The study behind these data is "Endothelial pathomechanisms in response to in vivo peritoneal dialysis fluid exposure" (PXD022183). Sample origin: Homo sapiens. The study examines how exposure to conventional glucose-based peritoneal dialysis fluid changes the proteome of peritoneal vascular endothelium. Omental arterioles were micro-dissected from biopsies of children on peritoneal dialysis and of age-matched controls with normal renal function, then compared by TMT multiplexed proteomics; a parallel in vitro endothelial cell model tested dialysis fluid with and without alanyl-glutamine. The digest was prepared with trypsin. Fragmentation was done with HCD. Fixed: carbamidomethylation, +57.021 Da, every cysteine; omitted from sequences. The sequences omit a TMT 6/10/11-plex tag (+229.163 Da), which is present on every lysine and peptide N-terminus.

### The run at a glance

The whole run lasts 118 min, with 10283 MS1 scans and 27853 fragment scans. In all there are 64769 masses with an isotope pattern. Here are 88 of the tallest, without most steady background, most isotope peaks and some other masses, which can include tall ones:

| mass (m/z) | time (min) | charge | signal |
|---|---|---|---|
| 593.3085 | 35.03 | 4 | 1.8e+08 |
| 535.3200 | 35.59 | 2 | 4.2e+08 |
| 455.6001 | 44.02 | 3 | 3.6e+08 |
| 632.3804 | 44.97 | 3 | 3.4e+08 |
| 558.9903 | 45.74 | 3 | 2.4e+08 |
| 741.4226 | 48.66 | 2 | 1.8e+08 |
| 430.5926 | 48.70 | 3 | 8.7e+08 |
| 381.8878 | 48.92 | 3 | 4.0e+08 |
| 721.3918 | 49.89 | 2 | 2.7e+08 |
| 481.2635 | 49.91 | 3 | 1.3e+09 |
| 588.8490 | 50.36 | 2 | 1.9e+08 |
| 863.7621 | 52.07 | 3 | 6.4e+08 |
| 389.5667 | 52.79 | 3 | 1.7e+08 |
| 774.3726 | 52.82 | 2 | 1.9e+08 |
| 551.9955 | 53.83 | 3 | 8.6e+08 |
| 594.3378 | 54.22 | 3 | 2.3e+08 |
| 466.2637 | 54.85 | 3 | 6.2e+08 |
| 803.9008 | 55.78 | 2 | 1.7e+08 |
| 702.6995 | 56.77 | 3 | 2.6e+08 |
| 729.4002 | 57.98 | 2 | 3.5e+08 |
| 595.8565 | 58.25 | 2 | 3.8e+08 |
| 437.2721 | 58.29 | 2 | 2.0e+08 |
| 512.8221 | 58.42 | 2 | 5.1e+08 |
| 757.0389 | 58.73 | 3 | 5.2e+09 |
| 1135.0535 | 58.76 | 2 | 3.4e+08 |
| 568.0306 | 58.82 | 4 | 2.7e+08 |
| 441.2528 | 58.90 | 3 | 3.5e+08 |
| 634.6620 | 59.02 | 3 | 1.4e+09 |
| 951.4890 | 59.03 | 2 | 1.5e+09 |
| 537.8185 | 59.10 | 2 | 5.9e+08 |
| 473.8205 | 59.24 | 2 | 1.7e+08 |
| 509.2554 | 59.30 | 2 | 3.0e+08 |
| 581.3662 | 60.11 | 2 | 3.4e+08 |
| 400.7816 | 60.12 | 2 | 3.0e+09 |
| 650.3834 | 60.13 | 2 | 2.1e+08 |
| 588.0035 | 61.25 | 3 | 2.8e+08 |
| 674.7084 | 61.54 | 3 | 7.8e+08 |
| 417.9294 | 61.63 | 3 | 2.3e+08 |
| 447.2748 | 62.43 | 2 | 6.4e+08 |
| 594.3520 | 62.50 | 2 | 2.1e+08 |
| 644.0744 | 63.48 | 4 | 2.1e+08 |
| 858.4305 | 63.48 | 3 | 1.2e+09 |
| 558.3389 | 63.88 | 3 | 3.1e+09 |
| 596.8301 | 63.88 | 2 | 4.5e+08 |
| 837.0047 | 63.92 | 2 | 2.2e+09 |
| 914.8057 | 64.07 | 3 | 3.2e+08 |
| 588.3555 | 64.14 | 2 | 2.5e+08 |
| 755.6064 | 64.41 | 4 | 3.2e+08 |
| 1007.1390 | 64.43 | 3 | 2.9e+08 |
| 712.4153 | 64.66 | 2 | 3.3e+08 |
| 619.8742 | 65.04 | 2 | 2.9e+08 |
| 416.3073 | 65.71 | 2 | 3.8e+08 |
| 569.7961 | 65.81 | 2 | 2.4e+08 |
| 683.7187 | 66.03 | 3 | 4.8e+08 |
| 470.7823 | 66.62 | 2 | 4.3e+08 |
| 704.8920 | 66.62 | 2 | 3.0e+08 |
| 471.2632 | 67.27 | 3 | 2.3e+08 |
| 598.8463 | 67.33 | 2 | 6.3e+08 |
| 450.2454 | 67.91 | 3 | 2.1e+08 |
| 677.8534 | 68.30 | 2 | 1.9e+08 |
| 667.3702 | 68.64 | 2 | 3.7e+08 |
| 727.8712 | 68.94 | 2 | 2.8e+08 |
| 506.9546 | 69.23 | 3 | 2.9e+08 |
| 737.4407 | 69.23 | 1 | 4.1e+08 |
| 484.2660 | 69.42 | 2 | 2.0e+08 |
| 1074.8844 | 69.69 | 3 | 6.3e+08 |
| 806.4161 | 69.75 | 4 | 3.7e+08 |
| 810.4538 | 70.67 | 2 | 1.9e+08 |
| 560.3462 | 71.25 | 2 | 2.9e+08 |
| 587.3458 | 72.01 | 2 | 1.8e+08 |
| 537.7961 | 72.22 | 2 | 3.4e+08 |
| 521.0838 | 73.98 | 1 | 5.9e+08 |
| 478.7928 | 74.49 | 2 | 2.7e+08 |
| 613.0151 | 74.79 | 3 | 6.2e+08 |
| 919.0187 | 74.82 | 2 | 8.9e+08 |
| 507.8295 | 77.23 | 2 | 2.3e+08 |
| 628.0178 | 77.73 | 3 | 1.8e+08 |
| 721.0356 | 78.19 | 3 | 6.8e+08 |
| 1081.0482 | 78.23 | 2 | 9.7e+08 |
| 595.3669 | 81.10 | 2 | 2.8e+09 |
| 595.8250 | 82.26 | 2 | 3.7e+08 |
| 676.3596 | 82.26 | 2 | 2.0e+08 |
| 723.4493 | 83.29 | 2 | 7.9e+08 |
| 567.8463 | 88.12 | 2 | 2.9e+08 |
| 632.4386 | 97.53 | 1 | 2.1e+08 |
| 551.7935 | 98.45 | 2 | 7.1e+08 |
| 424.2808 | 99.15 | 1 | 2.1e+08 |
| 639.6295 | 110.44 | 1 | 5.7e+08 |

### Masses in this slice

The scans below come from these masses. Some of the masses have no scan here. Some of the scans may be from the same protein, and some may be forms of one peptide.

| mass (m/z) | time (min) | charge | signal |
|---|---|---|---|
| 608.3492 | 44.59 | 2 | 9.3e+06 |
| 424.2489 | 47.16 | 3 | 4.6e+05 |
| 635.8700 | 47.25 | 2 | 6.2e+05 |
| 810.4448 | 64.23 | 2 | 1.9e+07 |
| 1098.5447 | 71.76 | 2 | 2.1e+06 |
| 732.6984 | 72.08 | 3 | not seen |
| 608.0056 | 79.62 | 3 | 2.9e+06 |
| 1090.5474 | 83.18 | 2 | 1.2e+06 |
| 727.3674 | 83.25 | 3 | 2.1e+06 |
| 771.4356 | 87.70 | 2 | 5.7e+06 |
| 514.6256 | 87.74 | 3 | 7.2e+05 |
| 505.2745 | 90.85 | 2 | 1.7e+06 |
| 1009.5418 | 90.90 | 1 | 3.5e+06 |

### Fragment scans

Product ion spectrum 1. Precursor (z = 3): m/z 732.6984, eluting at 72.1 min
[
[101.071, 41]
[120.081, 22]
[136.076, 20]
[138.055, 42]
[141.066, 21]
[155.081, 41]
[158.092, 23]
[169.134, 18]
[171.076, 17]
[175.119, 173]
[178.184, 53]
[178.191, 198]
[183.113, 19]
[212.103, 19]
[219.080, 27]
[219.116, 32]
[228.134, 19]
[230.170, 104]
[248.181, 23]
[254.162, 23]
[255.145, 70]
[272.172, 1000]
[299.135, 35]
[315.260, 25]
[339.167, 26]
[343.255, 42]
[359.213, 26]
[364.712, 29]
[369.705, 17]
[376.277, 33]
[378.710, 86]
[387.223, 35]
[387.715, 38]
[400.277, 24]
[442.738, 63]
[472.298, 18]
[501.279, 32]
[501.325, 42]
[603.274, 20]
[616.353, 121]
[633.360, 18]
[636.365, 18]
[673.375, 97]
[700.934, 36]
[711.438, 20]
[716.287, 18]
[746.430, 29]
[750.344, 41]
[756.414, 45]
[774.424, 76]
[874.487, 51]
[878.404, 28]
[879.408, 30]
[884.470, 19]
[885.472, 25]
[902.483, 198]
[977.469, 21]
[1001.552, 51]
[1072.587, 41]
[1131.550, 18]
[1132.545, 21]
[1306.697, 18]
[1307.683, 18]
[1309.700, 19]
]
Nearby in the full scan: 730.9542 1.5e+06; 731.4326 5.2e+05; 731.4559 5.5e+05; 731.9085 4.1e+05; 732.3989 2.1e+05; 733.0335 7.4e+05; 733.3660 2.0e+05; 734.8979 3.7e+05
Peak annotations: y1 +R (175.12), y2 +P (272.17), y5 +TDD (603.27), y6 +F (750.34), y7 +Q (878.40), y8 +V (977.47), b1 +I (343.26), b2 +G (400.28), b3 +T (501.33), b4 +D (616.35), b5 +G (673.38), b6 +T (774.42), b7 +Q (902.48), b8 +V (1001.55), b9 +A (1072.59), y1-NH3 (158.09), y2-H2O (254.16), y2-NH3 (255.15), y10-CH4SO (1131.55), b6-H2O (756.41), b7-H2O (884.47), a1 (315.26), a6 (746.43), a7 (874.49), internal AM[Oxidation] (219.08), internal QV (228.13), imm. Q (101.07), imm. F (120.08), intact tag (230.17), y7 isotope (879.41), y10-CH4SO isotope (1132.55)
Top hit: IGTDGTQVAM[Oxidation]VQFTDDPR
P(correct): 0.99

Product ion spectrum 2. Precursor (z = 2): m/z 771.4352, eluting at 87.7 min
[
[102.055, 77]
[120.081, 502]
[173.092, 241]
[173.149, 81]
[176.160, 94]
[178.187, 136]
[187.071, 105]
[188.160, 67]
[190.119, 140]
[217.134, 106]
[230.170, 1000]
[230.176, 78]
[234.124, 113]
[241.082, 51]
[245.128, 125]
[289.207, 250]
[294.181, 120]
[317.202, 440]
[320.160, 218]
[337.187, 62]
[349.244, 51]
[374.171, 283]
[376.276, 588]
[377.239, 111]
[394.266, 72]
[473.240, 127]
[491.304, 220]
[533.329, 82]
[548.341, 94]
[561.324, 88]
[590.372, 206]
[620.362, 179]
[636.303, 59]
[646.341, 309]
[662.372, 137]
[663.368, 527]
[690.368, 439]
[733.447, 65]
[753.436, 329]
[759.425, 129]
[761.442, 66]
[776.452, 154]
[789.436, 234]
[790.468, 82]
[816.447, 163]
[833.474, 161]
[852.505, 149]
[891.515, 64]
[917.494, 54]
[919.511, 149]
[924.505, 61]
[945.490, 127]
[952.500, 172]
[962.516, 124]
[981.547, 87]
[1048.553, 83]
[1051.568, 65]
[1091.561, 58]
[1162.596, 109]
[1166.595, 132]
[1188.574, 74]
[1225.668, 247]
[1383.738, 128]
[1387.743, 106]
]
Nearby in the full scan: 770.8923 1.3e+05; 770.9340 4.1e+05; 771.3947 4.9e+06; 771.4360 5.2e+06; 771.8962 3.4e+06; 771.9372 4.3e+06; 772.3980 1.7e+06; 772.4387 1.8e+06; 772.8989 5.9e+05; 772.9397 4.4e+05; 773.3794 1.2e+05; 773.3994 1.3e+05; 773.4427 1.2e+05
Peak annotations: y1 +K (376.28), y2 +D (491.30), y3 +V (590.37), y4 +Y (753.44), y5 +V (852.51), y6 +E (981.55), y8 +PF (1225.67), b1 +S (317.20), b3 +PF (561.32), b4 +E (690.37), b5 +V (789.44), b6 +Y (952.50), b7 +V (1051.57), b8 +D (1166.60), a1 (289.21), a3 (533.33), a4 (662.37), a5 (761.44), a6 (924.51), internal PFE (374.17), internal PFEV (473.24), internal PFEVY (636.30), imm. E (102.06), imm. F (120.08), intact tag (230.17)
Top hit: SPFEVYVDK
P(correct): 0.99

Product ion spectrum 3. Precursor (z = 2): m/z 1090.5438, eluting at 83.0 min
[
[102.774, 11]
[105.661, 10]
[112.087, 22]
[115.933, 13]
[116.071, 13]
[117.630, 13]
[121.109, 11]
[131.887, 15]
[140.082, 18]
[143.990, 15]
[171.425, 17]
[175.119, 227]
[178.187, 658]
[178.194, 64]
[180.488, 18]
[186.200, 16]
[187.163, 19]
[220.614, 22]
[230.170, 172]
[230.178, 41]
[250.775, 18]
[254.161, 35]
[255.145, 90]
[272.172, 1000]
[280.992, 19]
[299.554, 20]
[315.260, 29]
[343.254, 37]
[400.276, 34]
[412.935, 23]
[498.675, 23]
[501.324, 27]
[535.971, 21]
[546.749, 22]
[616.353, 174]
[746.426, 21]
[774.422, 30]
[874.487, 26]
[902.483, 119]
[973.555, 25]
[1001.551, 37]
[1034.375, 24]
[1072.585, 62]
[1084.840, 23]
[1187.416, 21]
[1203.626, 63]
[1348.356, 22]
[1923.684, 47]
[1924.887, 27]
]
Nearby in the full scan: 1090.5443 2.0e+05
Compared with scan 1, this peptide measures about 16.00 Da lighter. Shared peaks include scan 1's b3, b4, b6, b7, b8, b9, y1 and y2.
Peak annotations: y1 +R (175.12), y2 +P (272.17), b1 +I (343.25), b2 +G (400.28), b3 +T (501.32), b4 +D (616.35), b6 +GT (774.42), b7 +Q (902.48), b8 +V (1001.55), b9 +A (1072.59), b10 +M (1203.63), y2-H2O (254.16), y2-NH3 (255.15), a1 (315.26), a6 (746.43), a7 (874.49), a8 (973.56), imm. R-NH3 (112.09), intact tag (230.17)
Top hit: IGTDGTQVAMVQFTDDPR
P(correct): 0.99

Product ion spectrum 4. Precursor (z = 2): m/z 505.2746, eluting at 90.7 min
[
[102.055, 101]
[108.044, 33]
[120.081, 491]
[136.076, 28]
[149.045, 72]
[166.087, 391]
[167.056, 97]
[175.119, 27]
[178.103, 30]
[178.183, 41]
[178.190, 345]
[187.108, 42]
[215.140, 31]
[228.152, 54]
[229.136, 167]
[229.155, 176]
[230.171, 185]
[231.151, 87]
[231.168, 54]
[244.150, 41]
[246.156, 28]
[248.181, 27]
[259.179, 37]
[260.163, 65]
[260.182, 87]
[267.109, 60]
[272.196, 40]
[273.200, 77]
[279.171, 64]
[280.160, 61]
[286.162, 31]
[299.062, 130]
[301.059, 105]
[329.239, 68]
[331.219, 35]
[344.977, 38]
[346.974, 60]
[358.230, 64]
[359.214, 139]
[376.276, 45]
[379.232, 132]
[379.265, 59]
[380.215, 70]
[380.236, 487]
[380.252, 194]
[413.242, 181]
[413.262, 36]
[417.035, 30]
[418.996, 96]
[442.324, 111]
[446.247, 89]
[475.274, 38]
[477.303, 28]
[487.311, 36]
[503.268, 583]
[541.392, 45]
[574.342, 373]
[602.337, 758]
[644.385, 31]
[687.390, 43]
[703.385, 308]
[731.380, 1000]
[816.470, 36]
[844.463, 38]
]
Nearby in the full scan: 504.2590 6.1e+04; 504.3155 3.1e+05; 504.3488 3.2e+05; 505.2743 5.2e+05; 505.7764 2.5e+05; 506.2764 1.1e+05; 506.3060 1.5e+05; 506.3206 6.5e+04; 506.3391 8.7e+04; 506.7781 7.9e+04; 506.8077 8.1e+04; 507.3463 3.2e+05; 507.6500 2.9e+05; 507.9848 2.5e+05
Peak annotations: y1 +F (166.09), y2 +L (279.17), b1 +E (359.21), b2 +S (446.25), b3 +G (503.27), b4 +V (602.34), b5 +E (731.38), b6 +L (844.46), a1 (331.22), a3 (475.27), a4 (574.34), a5 (703.39), a6 (816.47), imm. E (102.06), imm. F (120.08), intact tag (230.17)
Top hit: ESGVELF
P(correct): 0.95

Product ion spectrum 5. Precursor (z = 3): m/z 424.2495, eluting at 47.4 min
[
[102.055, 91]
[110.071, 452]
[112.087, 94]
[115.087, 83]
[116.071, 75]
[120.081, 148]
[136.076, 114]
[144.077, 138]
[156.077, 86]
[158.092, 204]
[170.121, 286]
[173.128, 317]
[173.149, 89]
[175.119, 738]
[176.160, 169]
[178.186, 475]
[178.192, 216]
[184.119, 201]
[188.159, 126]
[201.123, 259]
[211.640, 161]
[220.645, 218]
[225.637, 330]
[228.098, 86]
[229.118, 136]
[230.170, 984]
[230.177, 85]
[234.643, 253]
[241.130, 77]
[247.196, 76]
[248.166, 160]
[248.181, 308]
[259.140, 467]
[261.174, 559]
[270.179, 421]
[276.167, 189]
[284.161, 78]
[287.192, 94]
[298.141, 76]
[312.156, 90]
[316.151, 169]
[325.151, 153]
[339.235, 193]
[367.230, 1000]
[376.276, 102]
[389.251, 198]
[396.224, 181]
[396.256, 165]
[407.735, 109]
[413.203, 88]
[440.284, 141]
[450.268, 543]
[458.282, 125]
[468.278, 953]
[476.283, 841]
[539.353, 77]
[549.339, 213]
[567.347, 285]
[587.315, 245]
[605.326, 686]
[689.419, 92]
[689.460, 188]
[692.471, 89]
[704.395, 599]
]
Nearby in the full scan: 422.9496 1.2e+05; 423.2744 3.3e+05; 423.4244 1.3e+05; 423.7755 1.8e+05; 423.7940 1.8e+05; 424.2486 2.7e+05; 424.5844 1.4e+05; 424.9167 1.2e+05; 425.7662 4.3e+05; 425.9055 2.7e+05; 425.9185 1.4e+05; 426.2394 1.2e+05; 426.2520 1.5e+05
Peak annotations: y1 +R (175.12), y2 +T (276.17), y3 +L (389.25), y4 +S (476.28), y5 +E (605.33), y6 +V (704.40), b1 +H (367.23), b1^2 (184.12), b2 +T (468.28), b2^2 (234.64), b3 +V (567.35), y1-NH3 (158.09), y2-NH3 (259.14), y5-H2O (587.32), b2-H2O (450.27), b2-H2O^2 (225.64), b3-H2O (549.34), a1 (339.24), a2 (440.28), a3 (539.35), internal TV-CO (173.13), internal TV (201.12), internal VE (229.12), internal VES-H2O (298.14), internal VES (316.15), imm. E (102.06), imm. H (110.07), imm. R-NH3 (112.09), intact tag (230.17)
Top hit: HTVVESLTR
P(correct): 0.99

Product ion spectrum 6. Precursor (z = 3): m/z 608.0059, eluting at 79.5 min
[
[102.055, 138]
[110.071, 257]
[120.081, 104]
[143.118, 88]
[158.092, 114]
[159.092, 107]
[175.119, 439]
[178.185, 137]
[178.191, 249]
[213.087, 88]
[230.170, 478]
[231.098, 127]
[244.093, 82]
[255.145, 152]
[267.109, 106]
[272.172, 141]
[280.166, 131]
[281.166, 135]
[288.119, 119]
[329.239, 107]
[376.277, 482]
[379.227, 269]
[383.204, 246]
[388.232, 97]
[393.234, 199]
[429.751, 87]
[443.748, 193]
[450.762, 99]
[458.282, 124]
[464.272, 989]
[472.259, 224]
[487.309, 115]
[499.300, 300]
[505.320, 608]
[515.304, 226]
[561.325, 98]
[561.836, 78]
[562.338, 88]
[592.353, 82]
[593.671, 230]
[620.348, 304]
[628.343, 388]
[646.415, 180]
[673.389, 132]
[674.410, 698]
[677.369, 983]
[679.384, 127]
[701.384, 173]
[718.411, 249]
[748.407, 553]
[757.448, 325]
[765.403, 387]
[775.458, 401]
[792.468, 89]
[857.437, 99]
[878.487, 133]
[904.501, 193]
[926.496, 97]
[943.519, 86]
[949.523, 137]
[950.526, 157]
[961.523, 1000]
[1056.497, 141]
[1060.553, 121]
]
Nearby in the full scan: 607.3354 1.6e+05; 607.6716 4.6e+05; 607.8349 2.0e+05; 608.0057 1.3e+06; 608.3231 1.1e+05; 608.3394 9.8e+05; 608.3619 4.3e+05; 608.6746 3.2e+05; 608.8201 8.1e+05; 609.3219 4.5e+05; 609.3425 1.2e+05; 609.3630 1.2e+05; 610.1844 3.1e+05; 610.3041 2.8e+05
Peak annotations: y1 +K (376.28), y2 +E (505.32), y3 +D (620.35), y4 +G (677.37), y5 +A (748.41), b1 +Y (393.23), b2 +A (464.27), b3 +P (561.33), b4 +L (674.41), b5 +T (775.46), b6 +E (904.50), b7 +G (961.52), y2-H2O (487.31), b5-H2O (757.45), b7-H2O (943.52), a4 (646.42), internal TE-H2O (213.09), internal TE (231.10), internal AGD (244.09), internal TEG (288.12), imm. E (102.06), intact tag (230.17)
Top hit: YAPLTEGLAGDEK
P(correct): 0.99

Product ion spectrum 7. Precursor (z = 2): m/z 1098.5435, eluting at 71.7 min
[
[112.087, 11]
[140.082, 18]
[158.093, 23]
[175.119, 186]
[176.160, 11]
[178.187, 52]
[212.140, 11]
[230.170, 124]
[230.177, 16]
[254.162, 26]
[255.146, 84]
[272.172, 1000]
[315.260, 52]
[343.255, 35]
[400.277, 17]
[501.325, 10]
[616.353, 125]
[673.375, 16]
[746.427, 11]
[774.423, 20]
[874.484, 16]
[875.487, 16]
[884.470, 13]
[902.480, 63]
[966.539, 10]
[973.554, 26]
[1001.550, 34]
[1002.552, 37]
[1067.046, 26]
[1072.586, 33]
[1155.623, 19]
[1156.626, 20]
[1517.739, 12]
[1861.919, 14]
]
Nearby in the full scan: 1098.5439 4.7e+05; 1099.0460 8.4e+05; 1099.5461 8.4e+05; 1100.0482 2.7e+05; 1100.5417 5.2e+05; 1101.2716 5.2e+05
Same neutral mass as scan 1, in a different charge state and at about the same time. Recurring here: scan 1's b4, b5, b6, b7, b8, b9, y1 and y2.
Peak annotations: y1 +R (175.12), y2 +P (272.17), b1 +I (343.26), b2 +G (400.28), b3 +T (501.33), b4 +D (616.35), b5 +G (673.38), b6 +T (774.42), b7 +Q (902.48), b8 +V (1001.55), b9 +A (1072.59), y1-NH3 (158.09), y2-H2O (254.16), y2-NH3 (255.15), b7-H2O (884.47), b10-CH4SO (1155.62), a1 (315.26), a6 (746.43), a7 (874.48), a8 (973.55), imm. R-NH3 (112.09), intact tag (230.17), a7 isotope (875.49), b8 isotope (1002.55), b10-CH4SO isotope (1156.63)
Top hit: IGTDGTQVAM[Oxidation]VQFTDDPR
P(correct): 0.99

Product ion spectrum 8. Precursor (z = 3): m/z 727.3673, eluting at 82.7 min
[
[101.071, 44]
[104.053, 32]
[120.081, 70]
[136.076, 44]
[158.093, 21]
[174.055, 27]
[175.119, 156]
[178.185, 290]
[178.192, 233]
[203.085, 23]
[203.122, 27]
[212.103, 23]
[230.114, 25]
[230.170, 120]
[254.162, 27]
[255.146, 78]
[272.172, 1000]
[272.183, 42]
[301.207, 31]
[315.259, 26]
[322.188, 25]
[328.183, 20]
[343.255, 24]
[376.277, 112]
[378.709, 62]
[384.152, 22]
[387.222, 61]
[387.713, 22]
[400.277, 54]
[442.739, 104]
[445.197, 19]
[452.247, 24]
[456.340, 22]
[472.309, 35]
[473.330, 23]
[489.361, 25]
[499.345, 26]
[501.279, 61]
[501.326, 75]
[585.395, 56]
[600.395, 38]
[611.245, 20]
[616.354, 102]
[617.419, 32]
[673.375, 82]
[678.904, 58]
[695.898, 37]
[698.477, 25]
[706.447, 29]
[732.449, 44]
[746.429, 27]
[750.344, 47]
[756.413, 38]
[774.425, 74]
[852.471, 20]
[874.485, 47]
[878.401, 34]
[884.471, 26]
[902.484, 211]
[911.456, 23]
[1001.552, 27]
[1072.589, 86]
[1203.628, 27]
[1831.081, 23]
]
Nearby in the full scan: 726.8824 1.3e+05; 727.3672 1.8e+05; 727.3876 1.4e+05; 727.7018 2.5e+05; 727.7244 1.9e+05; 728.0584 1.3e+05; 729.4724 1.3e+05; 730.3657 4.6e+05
The same neutral mass as scan 3, in a different charge state and at about the same time. Shared peaks include that scan's b4, b6, b7, b8, b9, b10, y1 and y2.
Peak annotations: y1 +R (175.12), y2 +P (272.17), y6 (750.34), y7 +Q (878.40), b1 +I (343.26), b2 +G (400.28), b3 +T (501.33), b4 +D (616.35), b5 +G (673.38), b6 +T (774.43), b7 +Q (902.48), b8 +V (1001.55), b9 +A (1072.59), b10 +M (1203.63), y1-NH3 (158.09), y2-H2O (254.16), y2-NH3 (255.15), b6-H2O (756.41), b7-H2O (884.47), a1 (315.26), a3 (473.33), a6 (746.43), a7 (874.49), internal AM (203.09), internal TQ-H2O (212.10), internal TQ (230.11), imm. Q (101.07), imm. M (104.05), imm. F (120.08), intact tag (230.17)
Top hit: IGTDGTQVAMVQFTDDPR
P(correct): 0.99

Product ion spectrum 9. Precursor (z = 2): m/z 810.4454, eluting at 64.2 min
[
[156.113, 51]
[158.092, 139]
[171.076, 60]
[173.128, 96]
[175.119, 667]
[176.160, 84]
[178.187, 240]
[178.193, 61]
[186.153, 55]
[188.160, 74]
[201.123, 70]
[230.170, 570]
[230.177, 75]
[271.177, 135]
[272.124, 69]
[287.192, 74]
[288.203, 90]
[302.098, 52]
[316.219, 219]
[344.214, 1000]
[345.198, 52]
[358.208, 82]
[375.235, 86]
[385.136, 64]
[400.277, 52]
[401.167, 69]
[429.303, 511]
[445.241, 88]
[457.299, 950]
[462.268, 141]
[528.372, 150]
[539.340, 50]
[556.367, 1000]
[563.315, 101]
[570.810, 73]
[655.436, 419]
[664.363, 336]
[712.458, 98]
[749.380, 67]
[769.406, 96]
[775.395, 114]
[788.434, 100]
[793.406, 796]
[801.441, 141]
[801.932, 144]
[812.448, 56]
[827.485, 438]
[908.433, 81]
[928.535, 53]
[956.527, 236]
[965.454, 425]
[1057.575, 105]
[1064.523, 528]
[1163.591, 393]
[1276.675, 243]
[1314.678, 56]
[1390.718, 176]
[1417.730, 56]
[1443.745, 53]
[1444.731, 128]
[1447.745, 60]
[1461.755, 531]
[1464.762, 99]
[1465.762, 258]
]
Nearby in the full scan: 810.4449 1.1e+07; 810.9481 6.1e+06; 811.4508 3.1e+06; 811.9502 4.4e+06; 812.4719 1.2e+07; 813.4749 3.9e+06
Peak annotations: y1 +R (175.12), y2 +L (288.20), y3 +S (375.24), y4 +S (462.27), y5 +T (563.32), y6 +T (664.36), y7 +E (793.41), y8 +D (908.43), y9 +G (965.45), y10 +V (1064.52), y11 +V (1163.59), y12 +L (1276.68), b1 +N (344.21), b2 +L (457.30), b3 +V (556.37), b4 +V (655.44), b5 +G (712.46), b6 +D (827.49), b7 +E (956.53), b8 +T (1057.58), y1-NH3 (158.09), y2-NH3 (271.18), y3-NH3 (358.21), y4-NH3 (445.24), y7-H2O (775.40), b3-NH3 (539.34), b11-H2O (1314.68), a1 (316.22), a2 (429.30), a3 (528.37), a7 (928.54), p-H2O^2 (801.44), p-NH3^2 (801.93), internal SL-CO (173.13), internal SL (201.12), internal VGD (272.12), internal GDE (302.10), internal VGDE (401.17), intact tag (230.17)
Top hit: NLVVGDETTSSLR
P(correct): 0.99

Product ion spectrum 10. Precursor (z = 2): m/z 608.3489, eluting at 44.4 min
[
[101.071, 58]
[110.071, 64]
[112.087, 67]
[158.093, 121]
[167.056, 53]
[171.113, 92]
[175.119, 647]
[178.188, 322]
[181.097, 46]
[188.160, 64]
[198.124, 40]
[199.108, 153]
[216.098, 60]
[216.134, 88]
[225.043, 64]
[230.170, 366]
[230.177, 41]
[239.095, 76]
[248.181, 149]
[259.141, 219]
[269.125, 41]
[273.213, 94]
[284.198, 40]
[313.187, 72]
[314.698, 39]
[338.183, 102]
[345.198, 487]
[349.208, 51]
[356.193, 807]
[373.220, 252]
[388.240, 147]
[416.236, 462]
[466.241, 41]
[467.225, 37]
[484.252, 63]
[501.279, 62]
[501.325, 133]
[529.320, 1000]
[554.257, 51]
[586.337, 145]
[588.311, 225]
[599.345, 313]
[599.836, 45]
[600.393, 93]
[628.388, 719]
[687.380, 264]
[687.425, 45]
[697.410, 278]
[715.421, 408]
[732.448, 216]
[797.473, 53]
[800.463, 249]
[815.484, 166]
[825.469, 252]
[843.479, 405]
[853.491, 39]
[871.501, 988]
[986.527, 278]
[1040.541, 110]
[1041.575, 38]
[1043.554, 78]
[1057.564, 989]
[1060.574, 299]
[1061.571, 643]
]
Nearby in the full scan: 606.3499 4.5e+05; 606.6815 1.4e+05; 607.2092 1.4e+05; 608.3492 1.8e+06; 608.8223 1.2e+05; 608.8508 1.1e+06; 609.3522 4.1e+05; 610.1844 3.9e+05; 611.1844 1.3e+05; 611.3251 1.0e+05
Peak annotations: y1 +R (175.12), y3 +PT (373.22), y4 +Q (501.28), y5 +S (588.31), y6 +V (687.38), y7 +L (800.46), y8 +A (871.50), b1 +D (345.20), b2 +A (416.24), b3 +L (529.32), b4 +V (628.39), b5 +S (715.42), b6 +Q (843.48), b8 +PT (1041.58), y1-NH3 (158.09), y2-NH3 (259.14), y3-NH3 (356.19), y4-NH3 (484.25), y8-H2O (853.49), b5-H2O (697.41), b6-H2O (825.47), a2 (388.24), a3 (501.33), a4 (600.39), a5 (687.43), a6 (815.48), p-H2O^2 (599.35), p-NH3^2 (599.84), internal PT-CO (171.11), internal PT-H2O (181.10), internal PT (199.11), internal SQ (216.10), internal ALV (284.20), imm. Q (101.07), imm. R-NH3 (112.09), intact tag (230.17)
Top hit: DALVSQPTR
P(correct): 0.99

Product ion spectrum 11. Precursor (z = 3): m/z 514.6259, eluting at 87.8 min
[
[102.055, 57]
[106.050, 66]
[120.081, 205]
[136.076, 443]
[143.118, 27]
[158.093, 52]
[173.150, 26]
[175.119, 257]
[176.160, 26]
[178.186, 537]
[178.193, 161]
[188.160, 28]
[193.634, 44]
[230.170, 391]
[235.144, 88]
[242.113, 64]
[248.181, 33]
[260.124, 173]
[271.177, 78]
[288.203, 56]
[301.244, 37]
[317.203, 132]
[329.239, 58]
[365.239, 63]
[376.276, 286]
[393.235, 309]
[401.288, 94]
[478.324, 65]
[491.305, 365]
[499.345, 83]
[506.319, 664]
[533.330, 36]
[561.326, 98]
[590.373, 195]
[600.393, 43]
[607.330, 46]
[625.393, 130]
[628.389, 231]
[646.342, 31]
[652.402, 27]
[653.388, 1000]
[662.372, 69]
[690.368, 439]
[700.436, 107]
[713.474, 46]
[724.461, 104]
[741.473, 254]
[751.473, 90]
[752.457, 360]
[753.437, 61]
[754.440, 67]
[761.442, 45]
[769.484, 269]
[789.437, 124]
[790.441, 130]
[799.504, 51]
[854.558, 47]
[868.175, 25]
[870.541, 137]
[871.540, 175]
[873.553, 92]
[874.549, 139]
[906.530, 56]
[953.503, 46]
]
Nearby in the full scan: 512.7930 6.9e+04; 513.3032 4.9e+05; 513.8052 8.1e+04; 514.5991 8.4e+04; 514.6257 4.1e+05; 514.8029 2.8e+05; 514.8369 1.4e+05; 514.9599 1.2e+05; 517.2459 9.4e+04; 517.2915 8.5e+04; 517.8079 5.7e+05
Same neutral mass as scan 2, in a different charge state and at about the same time. Shared peaks include scan 2's b1, b3, b4, b5, y1, y2, y3 and y4.
Peak annotations: y1 +K (376.28), y2 +D (491.31), y3 +V (590.37), y4 +Y (753.44), b1 +S (317.20), b3 +PF (561.33), b4 +E (690.37), b5 +V (789.44), a3 (533.33), a4 (662.37), a5 (761.44), imm. E (102.06), imm. F (120.08), imm. Y (136.08), intact tag (230.17)
Top hit: SPFEVYVDK
P(correct): 0.99

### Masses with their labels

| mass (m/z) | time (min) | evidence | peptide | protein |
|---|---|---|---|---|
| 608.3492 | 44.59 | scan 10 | DALVSQPTR | COL14A1 |
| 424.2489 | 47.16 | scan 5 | HTVVESLTR | COL14A1 |
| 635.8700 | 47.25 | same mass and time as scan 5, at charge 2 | HTVVESLTR | COL14A1 |
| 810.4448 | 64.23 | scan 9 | NLVVGDETTSSLR | COL14A1 |
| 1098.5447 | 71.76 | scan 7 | IGTDGTQVAM[Oxidation]VQFTDDPR | COL14A1 |
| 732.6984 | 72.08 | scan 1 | IGTDGTQVAM[Oxidation]VQFTDDPR | COL14A1 |
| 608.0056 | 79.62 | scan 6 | YAPLTEGLAGDEK | COL14A1 |
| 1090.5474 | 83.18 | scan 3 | IGTDGTQVAMVQFTDDPR | COL14A1 |
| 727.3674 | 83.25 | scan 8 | IGTDGTQVAMVQFTDDPR | COL14A1 |
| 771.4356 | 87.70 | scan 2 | SPFEVYVDK | FLNA |
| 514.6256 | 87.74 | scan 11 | SPFEVYVDK | FLNA |
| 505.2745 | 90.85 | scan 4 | ESGVELF | COL14A1 |
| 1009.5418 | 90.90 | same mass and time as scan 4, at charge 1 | ESGVELF | COL14A1 |

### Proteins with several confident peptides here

- Scans 1, 3, 4, 5, 6, 7, 8, 9 and 10: 6 peptides of Collagen alpha-1(XIV) chain (COL14A1, Q05707). These scans cover residues 284-290, 324-332, 476-488, 740-752, 1065-1082 and 1267-1275 of its 1796 residues.